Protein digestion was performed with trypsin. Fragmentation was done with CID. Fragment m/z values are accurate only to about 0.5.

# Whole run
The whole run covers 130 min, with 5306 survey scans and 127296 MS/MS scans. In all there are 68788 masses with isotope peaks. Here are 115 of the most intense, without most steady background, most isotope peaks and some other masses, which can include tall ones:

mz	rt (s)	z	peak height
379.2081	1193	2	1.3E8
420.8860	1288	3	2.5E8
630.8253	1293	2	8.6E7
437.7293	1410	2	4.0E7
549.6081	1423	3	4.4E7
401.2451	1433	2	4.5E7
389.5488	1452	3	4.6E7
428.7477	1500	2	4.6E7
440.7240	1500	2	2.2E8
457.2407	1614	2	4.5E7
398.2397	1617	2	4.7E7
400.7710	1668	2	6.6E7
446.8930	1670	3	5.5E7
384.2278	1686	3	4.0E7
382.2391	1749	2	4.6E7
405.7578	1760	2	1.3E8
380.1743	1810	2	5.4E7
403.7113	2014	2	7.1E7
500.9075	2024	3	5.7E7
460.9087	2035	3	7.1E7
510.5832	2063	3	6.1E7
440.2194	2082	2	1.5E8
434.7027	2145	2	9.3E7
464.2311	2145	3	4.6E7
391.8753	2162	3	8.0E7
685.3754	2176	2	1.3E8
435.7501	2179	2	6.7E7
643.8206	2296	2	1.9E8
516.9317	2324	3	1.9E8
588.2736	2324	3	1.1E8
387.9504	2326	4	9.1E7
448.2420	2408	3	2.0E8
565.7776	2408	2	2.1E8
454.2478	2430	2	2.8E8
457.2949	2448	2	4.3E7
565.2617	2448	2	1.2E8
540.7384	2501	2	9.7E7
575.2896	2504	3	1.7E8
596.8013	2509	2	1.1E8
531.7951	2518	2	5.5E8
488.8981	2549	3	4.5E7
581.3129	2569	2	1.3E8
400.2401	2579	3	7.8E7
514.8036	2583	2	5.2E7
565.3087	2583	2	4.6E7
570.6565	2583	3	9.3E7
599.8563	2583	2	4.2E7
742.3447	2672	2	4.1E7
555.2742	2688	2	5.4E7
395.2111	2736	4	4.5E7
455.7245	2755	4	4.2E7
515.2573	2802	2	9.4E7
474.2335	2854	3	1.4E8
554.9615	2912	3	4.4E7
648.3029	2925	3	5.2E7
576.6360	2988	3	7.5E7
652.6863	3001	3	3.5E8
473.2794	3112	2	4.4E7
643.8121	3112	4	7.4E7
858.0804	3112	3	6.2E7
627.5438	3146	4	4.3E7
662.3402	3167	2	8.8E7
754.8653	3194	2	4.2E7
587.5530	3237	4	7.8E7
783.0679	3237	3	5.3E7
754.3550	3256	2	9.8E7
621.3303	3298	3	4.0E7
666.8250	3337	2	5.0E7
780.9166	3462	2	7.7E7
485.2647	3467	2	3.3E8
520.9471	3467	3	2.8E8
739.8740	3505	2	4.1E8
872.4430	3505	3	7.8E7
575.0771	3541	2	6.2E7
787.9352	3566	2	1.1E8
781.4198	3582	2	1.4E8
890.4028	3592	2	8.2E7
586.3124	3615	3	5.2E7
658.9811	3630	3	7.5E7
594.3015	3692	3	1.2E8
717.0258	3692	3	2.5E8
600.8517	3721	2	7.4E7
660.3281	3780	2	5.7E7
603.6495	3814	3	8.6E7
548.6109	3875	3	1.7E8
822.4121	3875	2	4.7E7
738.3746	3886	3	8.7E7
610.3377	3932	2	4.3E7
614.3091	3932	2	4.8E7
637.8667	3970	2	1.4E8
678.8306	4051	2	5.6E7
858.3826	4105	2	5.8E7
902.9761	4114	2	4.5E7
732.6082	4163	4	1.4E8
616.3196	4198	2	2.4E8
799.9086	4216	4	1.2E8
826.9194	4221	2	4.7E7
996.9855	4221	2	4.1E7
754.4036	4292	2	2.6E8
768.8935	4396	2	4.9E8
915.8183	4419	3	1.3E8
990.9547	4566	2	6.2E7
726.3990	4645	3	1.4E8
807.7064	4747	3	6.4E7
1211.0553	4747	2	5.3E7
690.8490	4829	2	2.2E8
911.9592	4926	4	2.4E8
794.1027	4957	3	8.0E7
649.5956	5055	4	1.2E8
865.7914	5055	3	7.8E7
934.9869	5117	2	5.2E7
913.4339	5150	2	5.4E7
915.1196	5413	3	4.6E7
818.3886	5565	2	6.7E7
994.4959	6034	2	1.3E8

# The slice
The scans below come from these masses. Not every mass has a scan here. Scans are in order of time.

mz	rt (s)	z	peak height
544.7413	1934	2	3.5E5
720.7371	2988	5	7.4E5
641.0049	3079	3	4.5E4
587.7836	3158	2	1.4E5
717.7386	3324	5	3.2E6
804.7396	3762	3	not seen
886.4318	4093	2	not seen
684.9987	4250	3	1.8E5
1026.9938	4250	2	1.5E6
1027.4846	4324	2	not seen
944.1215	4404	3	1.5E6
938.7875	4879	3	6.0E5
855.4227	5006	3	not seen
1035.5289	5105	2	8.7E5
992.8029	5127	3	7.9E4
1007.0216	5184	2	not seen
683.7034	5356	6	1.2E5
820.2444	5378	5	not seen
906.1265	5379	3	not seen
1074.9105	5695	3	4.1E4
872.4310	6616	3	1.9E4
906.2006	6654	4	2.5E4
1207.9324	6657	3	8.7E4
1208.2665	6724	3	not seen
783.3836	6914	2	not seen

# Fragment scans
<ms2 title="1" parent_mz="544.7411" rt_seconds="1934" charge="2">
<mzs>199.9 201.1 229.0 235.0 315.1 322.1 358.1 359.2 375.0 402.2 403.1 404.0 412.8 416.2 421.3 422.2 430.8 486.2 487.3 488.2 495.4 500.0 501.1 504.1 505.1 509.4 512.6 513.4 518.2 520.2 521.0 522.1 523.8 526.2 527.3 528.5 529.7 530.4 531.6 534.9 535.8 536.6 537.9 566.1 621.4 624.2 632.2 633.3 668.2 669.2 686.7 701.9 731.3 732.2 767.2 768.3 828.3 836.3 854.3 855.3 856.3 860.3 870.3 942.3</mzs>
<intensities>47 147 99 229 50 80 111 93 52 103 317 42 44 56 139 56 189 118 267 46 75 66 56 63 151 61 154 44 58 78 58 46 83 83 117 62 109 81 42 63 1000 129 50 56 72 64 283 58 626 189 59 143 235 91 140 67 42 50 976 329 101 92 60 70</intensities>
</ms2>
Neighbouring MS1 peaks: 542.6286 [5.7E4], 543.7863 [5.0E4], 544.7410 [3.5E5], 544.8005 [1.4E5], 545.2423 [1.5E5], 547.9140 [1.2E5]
Call: SM(ox)SVYCSPAK
P(correct): 99%
Also possible: -
Peak assignments: 201.1 = y2-NH3, 235.0 = b2, 315.1 = y3, 322.1 = b3, 402.2 = y4, 403.1 = b4-H2O, 505.1 = y5, 535.8 = precursor-H2O++, 566.1 = b5-H2O, 668.2 = y6, 767.2 = y7, 768.3 = y7 M+1, 836.3 = y8-H2O, 854.3 = y8, 855.3 = y8 M+1, 942.3 = b9

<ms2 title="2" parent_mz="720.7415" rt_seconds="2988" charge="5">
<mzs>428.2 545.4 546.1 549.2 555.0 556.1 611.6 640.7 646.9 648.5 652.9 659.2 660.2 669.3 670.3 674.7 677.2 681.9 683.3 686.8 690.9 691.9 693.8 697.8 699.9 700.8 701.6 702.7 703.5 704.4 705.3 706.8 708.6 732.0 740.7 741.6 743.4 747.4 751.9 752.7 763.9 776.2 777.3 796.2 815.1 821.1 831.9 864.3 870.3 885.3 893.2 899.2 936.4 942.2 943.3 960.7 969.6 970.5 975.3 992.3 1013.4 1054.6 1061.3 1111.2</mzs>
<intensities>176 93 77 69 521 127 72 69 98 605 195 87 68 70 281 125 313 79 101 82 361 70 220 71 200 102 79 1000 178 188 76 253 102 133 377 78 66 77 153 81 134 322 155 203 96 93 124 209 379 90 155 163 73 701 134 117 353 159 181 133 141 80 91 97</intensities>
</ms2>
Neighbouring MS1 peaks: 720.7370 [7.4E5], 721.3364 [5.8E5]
Call: RESEKENYLSEHC(cam)PPLHIPGSM(ox)SEVQELC(cam)K
P(correct): 90%
Also possible: -
Peak assignments: 549.2 = y4, 646.9 = y17+++, 677.2 = y5, 690.9 = y12++, 740.7 = b18+++, 747.4 = y13++, 751.9 = b12++, 776.2 = y6, 777.3 = y6 M+1, 831.9 = b13++, 870.3 = b22+++, 942.2 = b24+++, 969.6 = y17++, 992.3 = y8

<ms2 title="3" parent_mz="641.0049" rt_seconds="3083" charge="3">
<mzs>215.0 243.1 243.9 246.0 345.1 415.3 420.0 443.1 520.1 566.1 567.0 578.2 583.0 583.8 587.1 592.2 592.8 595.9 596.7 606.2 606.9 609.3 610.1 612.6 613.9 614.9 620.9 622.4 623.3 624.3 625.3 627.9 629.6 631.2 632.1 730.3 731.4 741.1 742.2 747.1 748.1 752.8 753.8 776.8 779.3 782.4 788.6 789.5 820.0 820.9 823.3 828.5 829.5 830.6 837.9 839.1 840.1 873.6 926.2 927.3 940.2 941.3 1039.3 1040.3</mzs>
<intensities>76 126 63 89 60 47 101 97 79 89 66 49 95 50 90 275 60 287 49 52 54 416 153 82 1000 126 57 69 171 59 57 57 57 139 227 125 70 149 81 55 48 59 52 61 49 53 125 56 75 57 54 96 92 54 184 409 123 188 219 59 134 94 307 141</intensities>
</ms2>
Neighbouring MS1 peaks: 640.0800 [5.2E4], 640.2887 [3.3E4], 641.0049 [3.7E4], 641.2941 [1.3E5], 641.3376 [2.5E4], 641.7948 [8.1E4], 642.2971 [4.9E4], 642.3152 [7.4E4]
Call: RETTSTTWQVVSQAVAR with an M+1 precursor
P(correct): 99%
Also possible: -
Peak assignments: 246.0 = y2, 345.1 = y3, 415.3 = y8++, 587.1 = b10-H2O++, 595.9 = b10++, 613.9 = y11-H2O++, 623.3 = y11++, 631.2 = y6, 730.3 = y7, 731.4 = y7 M+1, 752.8 = b13++, 788.6 = b14++, 837.9 = b15++, 873.6 = b16++ or y16-H2O++

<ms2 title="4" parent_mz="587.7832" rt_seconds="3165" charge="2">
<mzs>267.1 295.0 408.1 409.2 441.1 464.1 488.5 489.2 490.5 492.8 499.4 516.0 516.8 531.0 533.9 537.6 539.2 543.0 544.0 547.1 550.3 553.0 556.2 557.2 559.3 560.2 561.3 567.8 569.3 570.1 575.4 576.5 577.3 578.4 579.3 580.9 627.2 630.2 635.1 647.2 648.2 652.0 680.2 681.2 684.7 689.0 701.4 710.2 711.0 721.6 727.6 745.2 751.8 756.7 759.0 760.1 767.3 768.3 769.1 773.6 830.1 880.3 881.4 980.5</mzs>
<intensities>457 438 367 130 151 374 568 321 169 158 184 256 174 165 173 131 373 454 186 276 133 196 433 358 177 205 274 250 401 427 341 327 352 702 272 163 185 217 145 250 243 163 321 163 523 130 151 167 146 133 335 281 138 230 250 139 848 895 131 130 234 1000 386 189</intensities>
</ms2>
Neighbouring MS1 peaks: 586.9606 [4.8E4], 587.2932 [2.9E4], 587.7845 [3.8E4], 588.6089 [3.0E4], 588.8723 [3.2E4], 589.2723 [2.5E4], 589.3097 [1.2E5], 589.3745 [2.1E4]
Call: MYLSCLTTSR
P(correct): 99%
Also possible: -
Peak assignments: 267.1 = a2, 295.0 = b2, 408.1 = b3, 409.2 = b3 M+1, 464.1 = y4, 560.2 = y5-NH3, 577.3 = y5, 680.2 = y6, 681.2 = y6 M+1, 767.3 = y7, 880.3 = y8, 881.4 = y8 M+1

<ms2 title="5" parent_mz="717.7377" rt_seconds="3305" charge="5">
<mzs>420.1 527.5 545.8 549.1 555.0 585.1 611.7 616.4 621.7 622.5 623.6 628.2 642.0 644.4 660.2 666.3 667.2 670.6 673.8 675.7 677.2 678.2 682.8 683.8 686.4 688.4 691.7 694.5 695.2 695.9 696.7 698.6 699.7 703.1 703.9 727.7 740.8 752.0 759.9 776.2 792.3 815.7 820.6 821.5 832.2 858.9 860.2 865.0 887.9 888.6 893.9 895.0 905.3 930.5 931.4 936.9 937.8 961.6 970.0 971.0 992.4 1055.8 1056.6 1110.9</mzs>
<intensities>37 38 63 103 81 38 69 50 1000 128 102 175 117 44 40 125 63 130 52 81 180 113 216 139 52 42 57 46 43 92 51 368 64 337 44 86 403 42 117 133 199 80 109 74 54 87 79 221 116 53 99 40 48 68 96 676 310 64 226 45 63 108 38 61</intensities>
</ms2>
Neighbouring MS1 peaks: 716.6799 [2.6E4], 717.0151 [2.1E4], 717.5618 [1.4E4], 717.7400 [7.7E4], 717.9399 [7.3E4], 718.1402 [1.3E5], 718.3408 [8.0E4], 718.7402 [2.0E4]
Call: RESEKENYLSEHC(cam)PPLHIPGSMSEVQELC(cam)K with an M+1 precursor
P(correct): 20%
Also possible: RESEKEN(deam)YLSEHC(cam)PPLHIPGSMSEVQELC(cam)K, probability 15%
Peak assignments, assuming the first: 420.1 = y3, 549.1 = y4, 660.2 = y5-NH3, 677.2 = y5, 682.8 = y12++, 703.1 = b17+++, 740.8 = b18+++, 776.2 = y6, 792.3 = b20+++, 893.9 = b23+++, 905.3 = y7, 936.9 = b24+++, 961.6 = y17++, 970.0 = b25+++, 992.4 = y8

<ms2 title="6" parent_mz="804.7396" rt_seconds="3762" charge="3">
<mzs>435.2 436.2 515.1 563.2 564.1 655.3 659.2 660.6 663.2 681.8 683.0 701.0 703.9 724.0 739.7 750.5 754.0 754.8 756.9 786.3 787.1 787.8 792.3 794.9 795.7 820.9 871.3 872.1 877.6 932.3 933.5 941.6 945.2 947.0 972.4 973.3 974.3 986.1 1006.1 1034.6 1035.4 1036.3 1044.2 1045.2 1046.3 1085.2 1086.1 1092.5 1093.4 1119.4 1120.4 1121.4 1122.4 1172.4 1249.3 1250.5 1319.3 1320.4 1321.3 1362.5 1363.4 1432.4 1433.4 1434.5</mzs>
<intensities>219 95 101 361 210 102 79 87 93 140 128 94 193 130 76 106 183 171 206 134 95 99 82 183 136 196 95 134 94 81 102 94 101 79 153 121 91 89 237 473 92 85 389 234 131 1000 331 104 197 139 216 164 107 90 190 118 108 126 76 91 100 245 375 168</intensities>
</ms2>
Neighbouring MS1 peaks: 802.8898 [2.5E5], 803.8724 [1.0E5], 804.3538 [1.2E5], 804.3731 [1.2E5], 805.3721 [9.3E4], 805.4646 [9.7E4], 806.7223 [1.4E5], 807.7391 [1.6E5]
Call: SGVTGEQIWLQINEPTPN(deam)DKGK
P(correct): 40%
Also possible: SGVTGEQIWLQIN(deam)EPTPNDKGK, probability 25%; SGVTGEQIWLQ(deam)INEPTPNDKGK, probability 20%
Peak assignments, assuming the first: 724.0 = y19+++, 756.9 = y20+++, 820.9 = y14++, 877.6 = y15++ or b16++, 941.6 = y16++ or b9-NH3, 1006.1 = y17++, 1034.6 = y18++, 1085.2 = y19++

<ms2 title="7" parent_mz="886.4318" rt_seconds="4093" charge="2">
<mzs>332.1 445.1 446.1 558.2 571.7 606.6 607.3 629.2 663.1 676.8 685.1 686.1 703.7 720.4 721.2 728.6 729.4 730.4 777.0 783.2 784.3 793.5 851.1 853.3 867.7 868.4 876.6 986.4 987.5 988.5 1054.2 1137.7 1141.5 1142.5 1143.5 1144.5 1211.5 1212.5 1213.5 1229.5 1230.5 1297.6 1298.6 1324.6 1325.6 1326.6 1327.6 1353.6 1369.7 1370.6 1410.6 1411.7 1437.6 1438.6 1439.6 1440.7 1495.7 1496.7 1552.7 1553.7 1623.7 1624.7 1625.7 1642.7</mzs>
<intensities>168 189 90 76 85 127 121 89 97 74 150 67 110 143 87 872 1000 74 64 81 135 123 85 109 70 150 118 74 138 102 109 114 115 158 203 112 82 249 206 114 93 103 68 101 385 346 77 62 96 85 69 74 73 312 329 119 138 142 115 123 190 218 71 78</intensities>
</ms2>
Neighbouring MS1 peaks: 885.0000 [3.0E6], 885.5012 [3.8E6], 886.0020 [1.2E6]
Call: SMLLNGTFWNHHWK with an M+1 precursor
P(correct): 90%
Also possible: -
Peak assignments: 332.1 = b3, 445.1 = b4, 607.3 = y4, 720.4 = y11++, 777.0 = y12++, 1212.5 = y9, 1213.5 = y9 M+1, 1326.6 = y10, 1327.6 = y10 M+1, 1410.6 = a12, 1438.6 = b12, 1439.6 = y11, 1440.7 = y11 M+1, 1552.7 = y12, 1553.7 = y12 M+1, 1624.7 = b13, 1625.7 = b13 M+1

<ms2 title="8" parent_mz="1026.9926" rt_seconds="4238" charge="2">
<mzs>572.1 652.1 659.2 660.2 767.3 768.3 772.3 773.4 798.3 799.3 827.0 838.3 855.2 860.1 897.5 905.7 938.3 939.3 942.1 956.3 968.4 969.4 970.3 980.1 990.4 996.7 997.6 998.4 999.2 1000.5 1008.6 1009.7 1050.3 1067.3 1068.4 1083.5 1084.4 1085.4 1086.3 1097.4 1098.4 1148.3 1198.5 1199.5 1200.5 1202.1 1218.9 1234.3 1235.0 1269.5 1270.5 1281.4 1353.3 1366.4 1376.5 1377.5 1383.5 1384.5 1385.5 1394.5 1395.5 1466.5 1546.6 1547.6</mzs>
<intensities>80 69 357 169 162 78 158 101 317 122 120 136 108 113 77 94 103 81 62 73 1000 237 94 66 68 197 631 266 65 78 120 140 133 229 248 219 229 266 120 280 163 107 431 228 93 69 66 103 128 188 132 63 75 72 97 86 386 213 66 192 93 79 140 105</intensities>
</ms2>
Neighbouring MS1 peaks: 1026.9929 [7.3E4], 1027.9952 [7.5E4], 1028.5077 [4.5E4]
Call: LETYYNATEPVISFYDK
P(correct): 99%
Also possible: -
Peak assignments: 572.1 = y4, 652.1 = b5-H2O, 659.2 = y5, 660.2 = y5 M+1, 767.3 = b6-NH3, 768.3 = b6-NH3 M+1, 772.3 = y6, 773.4 = y6 M+1, 838.3 = b7-NH3, 855.2 = b7, 938.3 = b8-H2O, 956.3 = b8, 968.4 = y8, 969.4 = y8 M+1, 1067.3 = b9-H2O, 1068.4 = b9-NH3, 1085.4 = b9, 1086.3 = b9 M+1, 1097.4 = y9, 1098.4 = y9 M+1, 1198.5 = y10, 1199.5 = y10 M+1, 1269.5 = y11, 1270.5 = y11 M+1, 1281.4 = b11, 1376.5 = b12-H2O, 1377.5 = b12-H2O M+1, 1383.5 = y12, 1384.5 = y12 M+1, 1394.5 = b12, 1395.5 = b12 M+1, 1546.6 = y13, 1547.6 = y13 M+1

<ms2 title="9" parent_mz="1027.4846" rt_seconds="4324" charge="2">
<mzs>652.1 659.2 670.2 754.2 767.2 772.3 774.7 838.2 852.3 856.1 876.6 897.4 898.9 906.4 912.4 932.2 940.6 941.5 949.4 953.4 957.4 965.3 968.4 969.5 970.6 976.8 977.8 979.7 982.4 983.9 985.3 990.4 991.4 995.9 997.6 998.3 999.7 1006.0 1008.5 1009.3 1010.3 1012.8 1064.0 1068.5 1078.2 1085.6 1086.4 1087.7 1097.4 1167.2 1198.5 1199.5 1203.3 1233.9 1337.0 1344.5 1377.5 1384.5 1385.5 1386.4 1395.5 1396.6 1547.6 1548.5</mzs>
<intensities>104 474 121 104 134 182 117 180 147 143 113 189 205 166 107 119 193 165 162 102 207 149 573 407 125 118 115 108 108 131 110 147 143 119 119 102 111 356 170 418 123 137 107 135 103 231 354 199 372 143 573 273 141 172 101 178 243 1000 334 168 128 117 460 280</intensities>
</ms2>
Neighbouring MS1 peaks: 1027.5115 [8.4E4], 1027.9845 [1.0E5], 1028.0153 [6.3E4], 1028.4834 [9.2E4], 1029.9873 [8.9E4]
Relative to scan 8, the neutral mass is about 0.98 Da heavier. Shared peaks include that scan's y5, y6, y8, y9 and y10.
Call: LETYYN(deam)ATEPVISFYDK
P(correct): 95%
Also possible: -
Peak assignments: 652.1 = b5-H2O, 659.2 = y5, 670.2 = b5, 767.2 = b6-H2O, 772.3 = y6, 838.2 = b7-H2O, 906.4 = y15++, 957.4 = b8, 968.4 = y8, 969.5 = y8 M+1, 1086.4 = b9, 1097.4 = y9, 1198.5 = y10, 1199.5 = y10 M+1, 1377.5 = b12-H2O, 1384.5 = y12, 1385.5 = y12 M+1, 1395.5 = b12, 1396.6 = b12 M+1, 1547.6 = y13, 1548.5 = y13 M+1

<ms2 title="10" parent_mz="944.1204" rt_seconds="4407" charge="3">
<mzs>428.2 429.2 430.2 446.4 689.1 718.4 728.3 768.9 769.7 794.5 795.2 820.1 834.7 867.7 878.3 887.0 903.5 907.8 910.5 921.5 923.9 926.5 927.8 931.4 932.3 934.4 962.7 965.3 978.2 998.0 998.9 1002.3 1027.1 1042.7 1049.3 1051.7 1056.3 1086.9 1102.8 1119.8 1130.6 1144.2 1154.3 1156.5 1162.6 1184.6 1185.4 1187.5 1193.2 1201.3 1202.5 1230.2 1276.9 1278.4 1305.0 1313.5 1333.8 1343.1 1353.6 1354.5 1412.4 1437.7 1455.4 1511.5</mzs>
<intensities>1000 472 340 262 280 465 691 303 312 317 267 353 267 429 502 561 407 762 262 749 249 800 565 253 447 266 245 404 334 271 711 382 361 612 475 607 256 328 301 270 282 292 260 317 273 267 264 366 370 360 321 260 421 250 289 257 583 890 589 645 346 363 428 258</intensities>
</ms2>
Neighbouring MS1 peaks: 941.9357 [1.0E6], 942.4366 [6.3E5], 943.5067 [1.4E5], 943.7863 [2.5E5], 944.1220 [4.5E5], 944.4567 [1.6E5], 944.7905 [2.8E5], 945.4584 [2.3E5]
Call: IVEYLQSYDEITAM(ox)TGDGVNDAPALK with an M+1 precursor
P(correct): 75%
Also possible: -
Peak assignments: 428.2 = y4, 728.3 = y7, 795.2 = y16++, 998.9 = y19++, 1002.3 = b18++, 1042.7 = y20++, 1051.7 = b19++, 1056.3 = y11, 1201.3 = b22++, 1353.6 = b11

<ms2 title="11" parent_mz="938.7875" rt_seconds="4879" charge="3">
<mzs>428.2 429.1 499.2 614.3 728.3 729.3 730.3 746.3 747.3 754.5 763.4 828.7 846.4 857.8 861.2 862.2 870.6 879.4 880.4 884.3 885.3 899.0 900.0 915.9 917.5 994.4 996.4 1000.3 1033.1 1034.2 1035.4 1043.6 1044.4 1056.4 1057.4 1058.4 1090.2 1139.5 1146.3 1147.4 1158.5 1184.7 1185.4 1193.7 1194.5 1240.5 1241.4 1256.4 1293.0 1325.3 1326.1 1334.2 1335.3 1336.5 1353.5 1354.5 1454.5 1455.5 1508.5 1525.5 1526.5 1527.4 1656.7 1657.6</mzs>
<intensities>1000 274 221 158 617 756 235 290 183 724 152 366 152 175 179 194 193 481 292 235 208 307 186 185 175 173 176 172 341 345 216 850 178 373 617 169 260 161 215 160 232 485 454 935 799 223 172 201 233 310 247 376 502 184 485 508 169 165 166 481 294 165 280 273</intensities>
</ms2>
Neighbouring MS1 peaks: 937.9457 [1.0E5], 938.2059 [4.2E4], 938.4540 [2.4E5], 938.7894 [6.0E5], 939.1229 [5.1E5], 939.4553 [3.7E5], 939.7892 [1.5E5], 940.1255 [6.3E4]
Call: IVEYLQSYDEITAMTGDGVNDAPALK with an M+1 precursor
P(correct): 70%
Also possible: IVEYLQSYDEITAMTGDGVN(deam)DAPALK, probability 15%
Peak assignments, assuming the first: 428.2 = y4, 429.1 = y4 M+1, 499.2 = y5, 614.3 = y6, 728.3 = y7, 729.3 = b6-NH3, 730.3 = b6-NH3 M+1, 746.3 = b6, 747.3 = b6 M+1, 754.5 = b13-H2O++, 763.4 = b13++, 828.7 = b14++, 879.4 = b15++, 884.3 = y9, 899.0 = b16-H2O++, 994.4 = b18++, 996.4 = b8, 1043.6 = b19++, 1056.4 = y11, 1139.5 = y12-H2O, 1158.5 = b21++, 1193.7 = b22++, 1240.5 = b10, 1241.4 = b10 M+1, 1325.3 = b25-H2O++, 1334.2 = b25++, 1353.5 = b11, 1354.5 = b11 M+1, 1454.5 = b12, 1455.5 = b12 M+1, 1525.5 = b13, 1526.5 = b13 M+1, 1656.7 = b14, 1657.6 = b14 M+1

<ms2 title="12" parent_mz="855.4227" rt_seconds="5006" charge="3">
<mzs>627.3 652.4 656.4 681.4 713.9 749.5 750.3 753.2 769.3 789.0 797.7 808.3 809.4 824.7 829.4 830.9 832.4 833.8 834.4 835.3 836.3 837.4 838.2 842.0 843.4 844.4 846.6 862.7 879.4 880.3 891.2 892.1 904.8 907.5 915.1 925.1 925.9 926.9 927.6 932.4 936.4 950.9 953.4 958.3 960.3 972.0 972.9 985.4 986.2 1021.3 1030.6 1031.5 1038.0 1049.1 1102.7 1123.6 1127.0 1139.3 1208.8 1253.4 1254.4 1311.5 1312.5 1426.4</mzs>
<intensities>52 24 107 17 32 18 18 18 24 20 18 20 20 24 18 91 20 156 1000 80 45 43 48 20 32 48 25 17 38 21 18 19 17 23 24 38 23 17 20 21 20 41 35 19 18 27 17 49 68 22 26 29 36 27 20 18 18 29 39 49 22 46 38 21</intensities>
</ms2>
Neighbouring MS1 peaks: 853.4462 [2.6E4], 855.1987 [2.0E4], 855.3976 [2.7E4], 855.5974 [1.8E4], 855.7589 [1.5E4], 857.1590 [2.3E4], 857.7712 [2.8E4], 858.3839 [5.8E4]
Call: GIHIVAFAEEADPDGYEFLETLK
P(correct): 90%
Also possible: -
Peak assignments: 627.3 = b12++, 656.4 = y11++, 713.9 = y12++, 830.9 = y22-NH3+++ or y22-H2O+++, 834.4 = b16-H2O++, 843.4 = b16++, 879.4 = y7, 880.3 = y7 M+1, 1038.0 = b19++, 1253.4 = b12, 1254.4 = b12 M+1, 1311.5 = y11, 1312.5 = y11 M+1, 1426.4 = y12

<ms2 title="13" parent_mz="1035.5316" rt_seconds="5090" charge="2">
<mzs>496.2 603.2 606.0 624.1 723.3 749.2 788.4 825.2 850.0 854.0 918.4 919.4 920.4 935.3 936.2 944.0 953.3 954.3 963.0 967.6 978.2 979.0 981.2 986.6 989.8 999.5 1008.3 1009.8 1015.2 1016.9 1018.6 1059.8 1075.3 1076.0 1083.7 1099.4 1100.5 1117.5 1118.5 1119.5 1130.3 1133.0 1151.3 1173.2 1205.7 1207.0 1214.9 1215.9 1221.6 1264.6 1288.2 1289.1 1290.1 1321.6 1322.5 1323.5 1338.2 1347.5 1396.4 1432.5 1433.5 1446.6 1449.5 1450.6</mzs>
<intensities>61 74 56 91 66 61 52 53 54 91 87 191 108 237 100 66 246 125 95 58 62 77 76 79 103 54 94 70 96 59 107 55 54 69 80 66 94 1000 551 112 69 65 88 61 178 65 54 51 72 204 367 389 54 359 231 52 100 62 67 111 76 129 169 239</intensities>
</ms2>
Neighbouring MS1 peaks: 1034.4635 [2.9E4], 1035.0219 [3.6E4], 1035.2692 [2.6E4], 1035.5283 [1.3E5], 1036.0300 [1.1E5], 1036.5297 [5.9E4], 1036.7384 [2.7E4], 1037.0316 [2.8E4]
Call: LC(cam)FTVQGFPTPVVQWYK
P(correct): 99%
Also possible: -
Peak assignments: 496.2 = y3, 603.2 = b5-H2O, 624.1 = y4, 723.3 = y5, 749.2 = b6, 788.4 = b7-H2O, 919.4 = y7, 920.4 = y7 M+1, 935.3 = b8-H2O, 936.2 = b8-H2O M+1, 953.3 = b8, 954.3 = b8 M+1, 979.0 = y16++, 1099.4 = y9-H2O, 1100.5 = y9-NH3, 1117.5 = y9, 1118.5 = y9 M+1, 1151.3 = b10, 1264.6 = y10, 1321.6 = y11, 1322.5 = y11 M+1, 1347.5 = b12, 1432.5 = y12-NH3, 1433.5 = y12-NH3 M+1, 1446.6 = b13, 1449.5 = y12

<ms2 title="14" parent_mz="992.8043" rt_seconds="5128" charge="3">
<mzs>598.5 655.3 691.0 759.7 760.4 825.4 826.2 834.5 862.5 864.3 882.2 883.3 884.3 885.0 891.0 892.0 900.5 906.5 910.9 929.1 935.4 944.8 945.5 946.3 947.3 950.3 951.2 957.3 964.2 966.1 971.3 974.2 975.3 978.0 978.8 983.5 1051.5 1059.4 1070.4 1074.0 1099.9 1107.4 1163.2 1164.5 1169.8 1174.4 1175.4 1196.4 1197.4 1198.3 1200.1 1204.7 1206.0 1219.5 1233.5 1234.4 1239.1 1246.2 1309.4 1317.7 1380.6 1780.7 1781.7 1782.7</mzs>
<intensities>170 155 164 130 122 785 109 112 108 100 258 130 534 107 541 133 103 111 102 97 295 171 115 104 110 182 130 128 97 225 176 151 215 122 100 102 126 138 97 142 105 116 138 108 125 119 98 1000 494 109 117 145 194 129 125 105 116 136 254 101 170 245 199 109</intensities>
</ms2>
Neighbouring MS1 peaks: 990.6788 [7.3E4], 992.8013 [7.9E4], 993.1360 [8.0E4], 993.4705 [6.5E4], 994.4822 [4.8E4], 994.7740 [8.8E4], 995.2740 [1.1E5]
Call: VTATYNQSPASFLSSILPSQPDYC(cam)N(deam)SK
P(correct): 75%
Also possible: VTATYNQSPASFLSSILPSQ(deam)PDYC(cam)NSK, probability 5%
Peak assignments, assuming the first: 655.3 = y11++, 691.0 = b13++, 825.4 = b16-H2O++, 834.5 = b16++, 884.3 = y7, 891.0 = b17++, 929.1 = y16++, 1099.9 = y20++, 1164.5 = y21++, 1196.4 = y10, 1197.4 = y10 M+1, 1309.4 = y11, 1380.6 = b13

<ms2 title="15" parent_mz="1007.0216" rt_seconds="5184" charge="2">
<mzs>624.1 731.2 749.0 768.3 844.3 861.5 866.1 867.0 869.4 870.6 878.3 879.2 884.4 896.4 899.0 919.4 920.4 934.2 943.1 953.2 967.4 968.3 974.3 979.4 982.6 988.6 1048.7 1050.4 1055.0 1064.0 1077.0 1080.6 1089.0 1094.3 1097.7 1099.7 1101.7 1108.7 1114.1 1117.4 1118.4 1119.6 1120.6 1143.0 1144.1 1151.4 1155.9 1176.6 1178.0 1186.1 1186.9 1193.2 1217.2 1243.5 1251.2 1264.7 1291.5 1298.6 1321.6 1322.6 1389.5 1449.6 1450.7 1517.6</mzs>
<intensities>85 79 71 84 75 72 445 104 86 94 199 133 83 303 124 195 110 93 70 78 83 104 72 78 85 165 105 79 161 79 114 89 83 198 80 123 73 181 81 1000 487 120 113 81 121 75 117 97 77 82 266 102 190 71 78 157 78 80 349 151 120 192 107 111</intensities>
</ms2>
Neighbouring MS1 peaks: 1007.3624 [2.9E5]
Against scan 13, this peptide measures about 57.02 Da lighter. Shared peaks include that scan's y4, y7, y9, y10, y11 and y12. Shifted by that mass: that scan's b8 to 896.4, b10 to 1094.3, b13 to 1389.5.
Call: LCFTVQGFPTPVVQWYK
P(correct): 99%
Also possible: -
Peak assignments: 624.1 = y4, 731.2 = b7-H2O, 749.0 = b7, 878.3 = b8-H2O, 879.2 = b8-H2O M+1, 896.4 = b8, 899.0 = y15++, 919.4 = y7, 920.4 = y7 M+1, 1094.3 = b10, 1117.4 = y9, 1118.4 = y9 M+1, 1264.7 = y10, 1321.6 = y11, 1322.6 = y11 M+1, 1389.5 = b13, 1449.6 = y12, 1450.7 = y12 M+1, 1517.6 = b14

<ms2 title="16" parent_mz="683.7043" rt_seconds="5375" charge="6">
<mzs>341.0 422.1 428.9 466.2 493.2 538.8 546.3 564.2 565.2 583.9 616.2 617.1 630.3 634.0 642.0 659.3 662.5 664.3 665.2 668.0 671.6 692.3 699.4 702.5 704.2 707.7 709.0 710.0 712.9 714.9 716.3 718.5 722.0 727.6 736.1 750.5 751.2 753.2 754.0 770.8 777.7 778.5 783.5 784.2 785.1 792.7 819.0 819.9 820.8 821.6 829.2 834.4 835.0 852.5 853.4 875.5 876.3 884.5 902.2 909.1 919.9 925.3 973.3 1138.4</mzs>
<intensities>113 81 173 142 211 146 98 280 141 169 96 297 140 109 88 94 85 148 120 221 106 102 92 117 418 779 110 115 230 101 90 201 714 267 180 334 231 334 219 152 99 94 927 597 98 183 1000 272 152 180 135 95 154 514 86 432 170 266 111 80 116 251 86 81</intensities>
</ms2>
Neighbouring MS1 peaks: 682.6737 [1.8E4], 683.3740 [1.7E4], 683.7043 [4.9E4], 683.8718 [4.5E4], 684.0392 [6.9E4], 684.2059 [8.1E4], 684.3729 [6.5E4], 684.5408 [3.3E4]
Call: LHVDPENFRLLGNMIVIVLGHHLGKDFTPAAQAAFQK
P(correct): 90%
Also possible: -
Peak assignments: 422.1 = y3, 493.2 = y4, 564.2 = y5, 565.2 = y5 M+1, 668.0 = b11++, 692.3 = y6, 750.5 = y21+++, 753.2 = b13++, 783.5 = y22+++, 819.0 = b14++, 834.4 = y8, 875.5 = b15++

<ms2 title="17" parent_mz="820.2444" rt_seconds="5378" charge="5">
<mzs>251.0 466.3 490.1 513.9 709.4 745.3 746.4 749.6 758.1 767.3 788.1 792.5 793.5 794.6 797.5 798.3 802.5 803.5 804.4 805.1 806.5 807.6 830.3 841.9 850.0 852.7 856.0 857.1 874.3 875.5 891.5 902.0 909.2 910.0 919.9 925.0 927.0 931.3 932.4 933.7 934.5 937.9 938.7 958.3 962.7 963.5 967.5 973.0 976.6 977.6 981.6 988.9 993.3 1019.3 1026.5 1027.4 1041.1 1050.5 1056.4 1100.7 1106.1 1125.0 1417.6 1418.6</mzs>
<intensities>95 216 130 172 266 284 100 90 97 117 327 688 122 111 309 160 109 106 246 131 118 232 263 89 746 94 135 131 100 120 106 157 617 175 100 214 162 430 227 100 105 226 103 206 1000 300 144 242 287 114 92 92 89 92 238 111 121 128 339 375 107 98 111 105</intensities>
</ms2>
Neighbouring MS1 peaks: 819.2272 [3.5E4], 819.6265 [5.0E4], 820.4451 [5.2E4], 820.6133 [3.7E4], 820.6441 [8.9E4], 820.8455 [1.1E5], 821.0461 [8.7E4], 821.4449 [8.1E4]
Call: LHVDPENFRLLGNMIVIVLGHHLGKDFTPAAQAAFQK
P(correct): 90%
Also possible: -
Peak assignments: 251.0 = b2, 466.3 = y9++, 745.3 = y7-H2O, 746.4 = y7-H2O M+1, 875.5 = b15++, 931.3 = y9, 932.4 = y9 M+1, 962.7 = y18++, 981.6 = b17++, 1019.3 = y19++, 1056.4 = b28+++, 1125.0 = y21++

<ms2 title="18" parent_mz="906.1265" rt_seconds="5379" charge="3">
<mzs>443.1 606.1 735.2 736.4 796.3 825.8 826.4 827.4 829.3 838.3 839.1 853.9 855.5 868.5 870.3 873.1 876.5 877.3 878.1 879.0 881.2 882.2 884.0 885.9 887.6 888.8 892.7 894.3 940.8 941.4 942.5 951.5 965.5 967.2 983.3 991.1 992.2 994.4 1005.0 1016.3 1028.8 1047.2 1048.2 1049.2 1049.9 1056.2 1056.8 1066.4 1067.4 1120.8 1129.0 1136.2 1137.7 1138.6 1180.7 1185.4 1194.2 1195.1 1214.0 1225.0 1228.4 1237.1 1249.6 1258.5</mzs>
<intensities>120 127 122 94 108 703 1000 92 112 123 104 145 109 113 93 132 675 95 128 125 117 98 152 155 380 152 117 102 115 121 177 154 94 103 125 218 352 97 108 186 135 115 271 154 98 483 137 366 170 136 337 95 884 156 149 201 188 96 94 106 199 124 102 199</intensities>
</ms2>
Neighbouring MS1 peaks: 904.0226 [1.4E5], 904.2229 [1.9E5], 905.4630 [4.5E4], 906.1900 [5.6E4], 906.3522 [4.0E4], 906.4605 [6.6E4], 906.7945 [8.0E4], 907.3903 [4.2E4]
Call: DDVLYETETPPDLEKGVCELLIPK
P(correct): 99%
Also possible: -
Peak assignments: 606.1 = b5, 735.2 = b6, 826.4 = y15++, 876.5 = y16++, 951.5 = b17++, 965.5 = b8, 1056.2 = y19++, 1066.4 = b9, 1137.7 = y20++, 1180.7 = b21++, 1194.2 = y21++, 1237.1 = b22++

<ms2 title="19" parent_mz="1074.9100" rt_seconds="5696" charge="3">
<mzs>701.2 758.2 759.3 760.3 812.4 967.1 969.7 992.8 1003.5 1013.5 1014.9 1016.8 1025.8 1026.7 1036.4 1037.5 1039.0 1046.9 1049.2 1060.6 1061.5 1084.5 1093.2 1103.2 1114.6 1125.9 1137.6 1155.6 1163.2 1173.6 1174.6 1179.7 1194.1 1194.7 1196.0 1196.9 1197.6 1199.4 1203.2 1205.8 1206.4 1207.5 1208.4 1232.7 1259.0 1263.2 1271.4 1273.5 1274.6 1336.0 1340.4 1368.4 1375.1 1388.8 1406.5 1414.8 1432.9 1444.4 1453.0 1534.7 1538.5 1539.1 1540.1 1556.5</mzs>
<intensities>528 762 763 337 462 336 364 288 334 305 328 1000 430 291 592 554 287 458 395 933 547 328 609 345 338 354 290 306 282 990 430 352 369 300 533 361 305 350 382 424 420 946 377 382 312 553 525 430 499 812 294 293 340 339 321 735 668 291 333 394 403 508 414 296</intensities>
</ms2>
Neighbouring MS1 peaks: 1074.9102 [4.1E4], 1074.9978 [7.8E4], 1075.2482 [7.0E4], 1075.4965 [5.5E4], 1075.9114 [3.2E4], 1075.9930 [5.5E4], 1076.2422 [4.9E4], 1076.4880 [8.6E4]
Call: RDGSIPLPAEILAGGCAGGSQVIFTNPLEIVK
P(correct): 90%
Also possible: -
Peak assignments: 812.4 = y7, 1025.8 = b22++, 1036.4 = b10, 1060.6 = y9, 1061.5 = y9 M+1, 1155.6 = b24++, 1173.6 = y10, 1174.6 = y10 M+1, 1194.1 = y24++, 1206.4 = b25++, 1263.2 = b26++, 1368.4 = b28++, 1432.9 = b29++, 1539.1 = b31++

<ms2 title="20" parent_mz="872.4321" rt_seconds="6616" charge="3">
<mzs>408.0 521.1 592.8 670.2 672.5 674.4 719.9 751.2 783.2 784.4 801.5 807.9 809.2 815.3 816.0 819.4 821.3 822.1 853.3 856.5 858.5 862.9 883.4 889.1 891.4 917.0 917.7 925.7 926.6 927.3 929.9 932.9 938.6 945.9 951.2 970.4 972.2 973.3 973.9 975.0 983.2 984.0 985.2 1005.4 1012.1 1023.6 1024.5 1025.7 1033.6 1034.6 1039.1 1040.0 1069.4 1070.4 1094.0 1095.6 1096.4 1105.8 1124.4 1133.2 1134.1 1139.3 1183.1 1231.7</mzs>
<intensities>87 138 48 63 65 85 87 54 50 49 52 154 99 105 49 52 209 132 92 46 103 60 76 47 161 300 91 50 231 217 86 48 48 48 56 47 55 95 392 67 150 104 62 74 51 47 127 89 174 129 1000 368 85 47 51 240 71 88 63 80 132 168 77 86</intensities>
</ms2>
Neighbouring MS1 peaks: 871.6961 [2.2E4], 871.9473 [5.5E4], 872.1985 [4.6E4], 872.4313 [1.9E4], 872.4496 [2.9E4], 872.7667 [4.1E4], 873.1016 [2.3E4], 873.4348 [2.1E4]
Call: (pyro)-QNLSIMIQDLDIMMLTFHHFGK
P(correct): 90%
Also possible: -
Peak assignments: 670.2 = b6, 783.2 = b7, 815.3 = b14++, 853.3 = y14++, 856.5 = y7-NH3, 862.9 = b15-H2O++, 917.0 = y15++, 973.9 = y16++, 1039.1 = y17++, 1095.6 = y18++, 1133.2 = b19++, 1139.3 = y19++, 1231.7 = y10-NH3

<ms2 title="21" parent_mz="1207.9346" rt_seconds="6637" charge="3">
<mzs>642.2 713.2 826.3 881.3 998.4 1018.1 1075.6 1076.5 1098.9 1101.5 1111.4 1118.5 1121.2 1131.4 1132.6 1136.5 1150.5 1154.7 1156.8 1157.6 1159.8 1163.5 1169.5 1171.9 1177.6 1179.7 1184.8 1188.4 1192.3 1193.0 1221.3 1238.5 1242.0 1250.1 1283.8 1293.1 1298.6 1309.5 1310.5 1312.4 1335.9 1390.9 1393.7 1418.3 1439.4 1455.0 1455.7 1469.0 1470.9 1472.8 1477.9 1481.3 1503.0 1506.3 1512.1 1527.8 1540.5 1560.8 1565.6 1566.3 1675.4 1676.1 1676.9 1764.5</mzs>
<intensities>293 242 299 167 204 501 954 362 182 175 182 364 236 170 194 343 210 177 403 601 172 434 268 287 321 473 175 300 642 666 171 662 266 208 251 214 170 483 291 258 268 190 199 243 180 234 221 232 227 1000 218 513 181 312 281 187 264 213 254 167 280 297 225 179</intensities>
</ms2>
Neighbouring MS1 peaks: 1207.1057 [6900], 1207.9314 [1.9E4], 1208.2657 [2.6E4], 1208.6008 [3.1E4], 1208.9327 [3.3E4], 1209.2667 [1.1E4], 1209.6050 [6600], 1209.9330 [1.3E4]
Call: DLILLVNDTAAVAYDPMENEC(cam)YLTALAEQIPR
P(correct): 90%
Also possible: -
Peak assignments: 642.2 = y5, 713.2 = y6, 826.3 = y7, 998.4 = y9, 1018.1 = y17++, 1075.6 = y18++, 1111.4 = y10, 1156.8 = y19++, 1193.0 = y20++, 1238.5 = b12, 1242.0 = y21++, 1309.5 = b13, 1310.5 = b13 M+1, 1312.4 = b23++, 1455.0 = b26++, 1472.8 = b14, 1477.9 = y26++, 1527.8 = y27++, 1676.1 = b30++

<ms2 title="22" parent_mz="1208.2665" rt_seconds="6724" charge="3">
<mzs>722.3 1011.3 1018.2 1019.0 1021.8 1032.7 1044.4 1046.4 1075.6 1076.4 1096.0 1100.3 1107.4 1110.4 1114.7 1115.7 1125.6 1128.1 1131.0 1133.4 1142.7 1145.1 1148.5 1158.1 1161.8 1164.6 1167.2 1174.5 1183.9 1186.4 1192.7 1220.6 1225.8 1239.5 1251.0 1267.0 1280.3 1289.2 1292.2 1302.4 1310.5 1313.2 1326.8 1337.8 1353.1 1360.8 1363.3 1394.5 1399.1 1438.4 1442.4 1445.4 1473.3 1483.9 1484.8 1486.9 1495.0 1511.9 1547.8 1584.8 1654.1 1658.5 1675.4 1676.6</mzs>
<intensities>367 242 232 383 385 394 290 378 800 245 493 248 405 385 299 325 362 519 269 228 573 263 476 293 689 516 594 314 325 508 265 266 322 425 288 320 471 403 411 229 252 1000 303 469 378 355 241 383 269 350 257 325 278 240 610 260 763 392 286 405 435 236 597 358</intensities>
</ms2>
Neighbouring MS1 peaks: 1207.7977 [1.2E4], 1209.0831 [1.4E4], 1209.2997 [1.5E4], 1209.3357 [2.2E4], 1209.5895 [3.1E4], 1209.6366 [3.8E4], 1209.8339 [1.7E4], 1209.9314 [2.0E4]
Call: no confident match

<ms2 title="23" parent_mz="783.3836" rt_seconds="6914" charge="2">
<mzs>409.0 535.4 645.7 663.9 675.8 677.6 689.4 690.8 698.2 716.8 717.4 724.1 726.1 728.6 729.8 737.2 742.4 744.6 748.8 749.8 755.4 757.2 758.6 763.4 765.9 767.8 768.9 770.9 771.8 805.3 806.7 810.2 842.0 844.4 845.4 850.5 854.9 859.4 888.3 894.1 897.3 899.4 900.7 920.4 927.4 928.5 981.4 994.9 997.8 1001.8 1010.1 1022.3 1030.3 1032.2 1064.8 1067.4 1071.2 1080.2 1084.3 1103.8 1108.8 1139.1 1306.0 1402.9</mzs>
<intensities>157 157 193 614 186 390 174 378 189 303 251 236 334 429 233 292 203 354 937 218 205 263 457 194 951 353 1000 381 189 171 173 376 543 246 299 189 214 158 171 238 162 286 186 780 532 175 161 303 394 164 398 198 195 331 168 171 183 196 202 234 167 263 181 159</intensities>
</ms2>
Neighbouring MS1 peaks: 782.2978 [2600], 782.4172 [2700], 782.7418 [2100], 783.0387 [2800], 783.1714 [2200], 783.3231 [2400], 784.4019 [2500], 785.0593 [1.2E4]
Call: SSRGPAC(cam)ERYGGLR
P(correct): 90%
Also possible: -
Peak assignments: 845.4 = b8, 850.5 = y7

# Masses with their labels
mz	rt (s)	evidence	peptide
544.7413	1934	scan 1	SM(ox)SVYCSPAK
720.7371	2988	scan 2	RESEKENYLSEHC(cam)PPLHIPGSM(ox)SEVQELC(cam)K
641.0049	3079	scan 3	RETTSTTWQVVSQAVAR with an M+1 precursor
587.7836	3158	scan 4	MYLSCLTTSR
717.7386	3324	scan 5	RESEKENYLSEHC(cam)PPLHIPGSMSEVQELC(cam)K with an M+1 precursor (only a guess)
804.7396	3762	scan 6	SGVTGEQIWLQINEPTPN(deam)DKGK (site uncertain)
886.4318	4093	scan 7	SMLLNGTFWNHHWK with an M+1 precursor
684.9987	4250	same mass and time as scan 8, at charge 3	LETYYNATEPVISFYDK
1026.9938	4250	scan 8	LETYYNATEPVISFYDK
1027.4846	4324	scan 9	LETYYN(deam)ATEPVISFYDK
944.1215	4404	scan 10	IVEYLQSYDEITAM(ox)TGDGVNDAPALK with an M+1 precursor (uncertain)
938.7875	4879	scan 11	IVEYLQSYDEITAMTGDGVNDAPALK with an M+1 precursor (uncertain)
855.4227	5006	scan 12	GIHIVAFAEEADPDGYEFLETLK
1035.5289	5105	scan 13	LC(cam)FTVQGFPTPVVQWYK
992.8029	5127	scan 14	VTATYNQSPASFLSSILPSQPDYC(cam)N(deam)SK (uncertain)
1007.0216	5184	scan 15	LCFTVQGFPTPVVQWYK
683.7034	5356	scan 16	LHVDPENFRLLGNMIVIVLGHHLGKDFTPAAQAAFQK
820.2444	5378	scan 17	LHVDPENFRLLGNMIVIVLGHHLGKDFTPAAQAAFQK
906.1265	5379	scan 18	DDVLYETETPPDLEKGVCELLIPK
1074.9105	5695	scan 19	RDGSIPLPAEILAGGCAGGSQVIFTNPLEIVK
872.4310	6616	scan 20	(pyro)-QNLSIMIQDLDIMMLTFHHFGK
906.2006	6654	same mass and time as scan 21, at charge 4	DLILLVNDTAAVAYDPMENEC(cam)YLTALAEQIPR
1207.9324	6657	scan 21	DLILLVNDTAAVAYDPMENEC(cam)YLTALAEQIPR
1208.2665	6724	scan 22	unassigned
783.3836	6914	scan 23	SSRGPAC(cam)ERYGGLR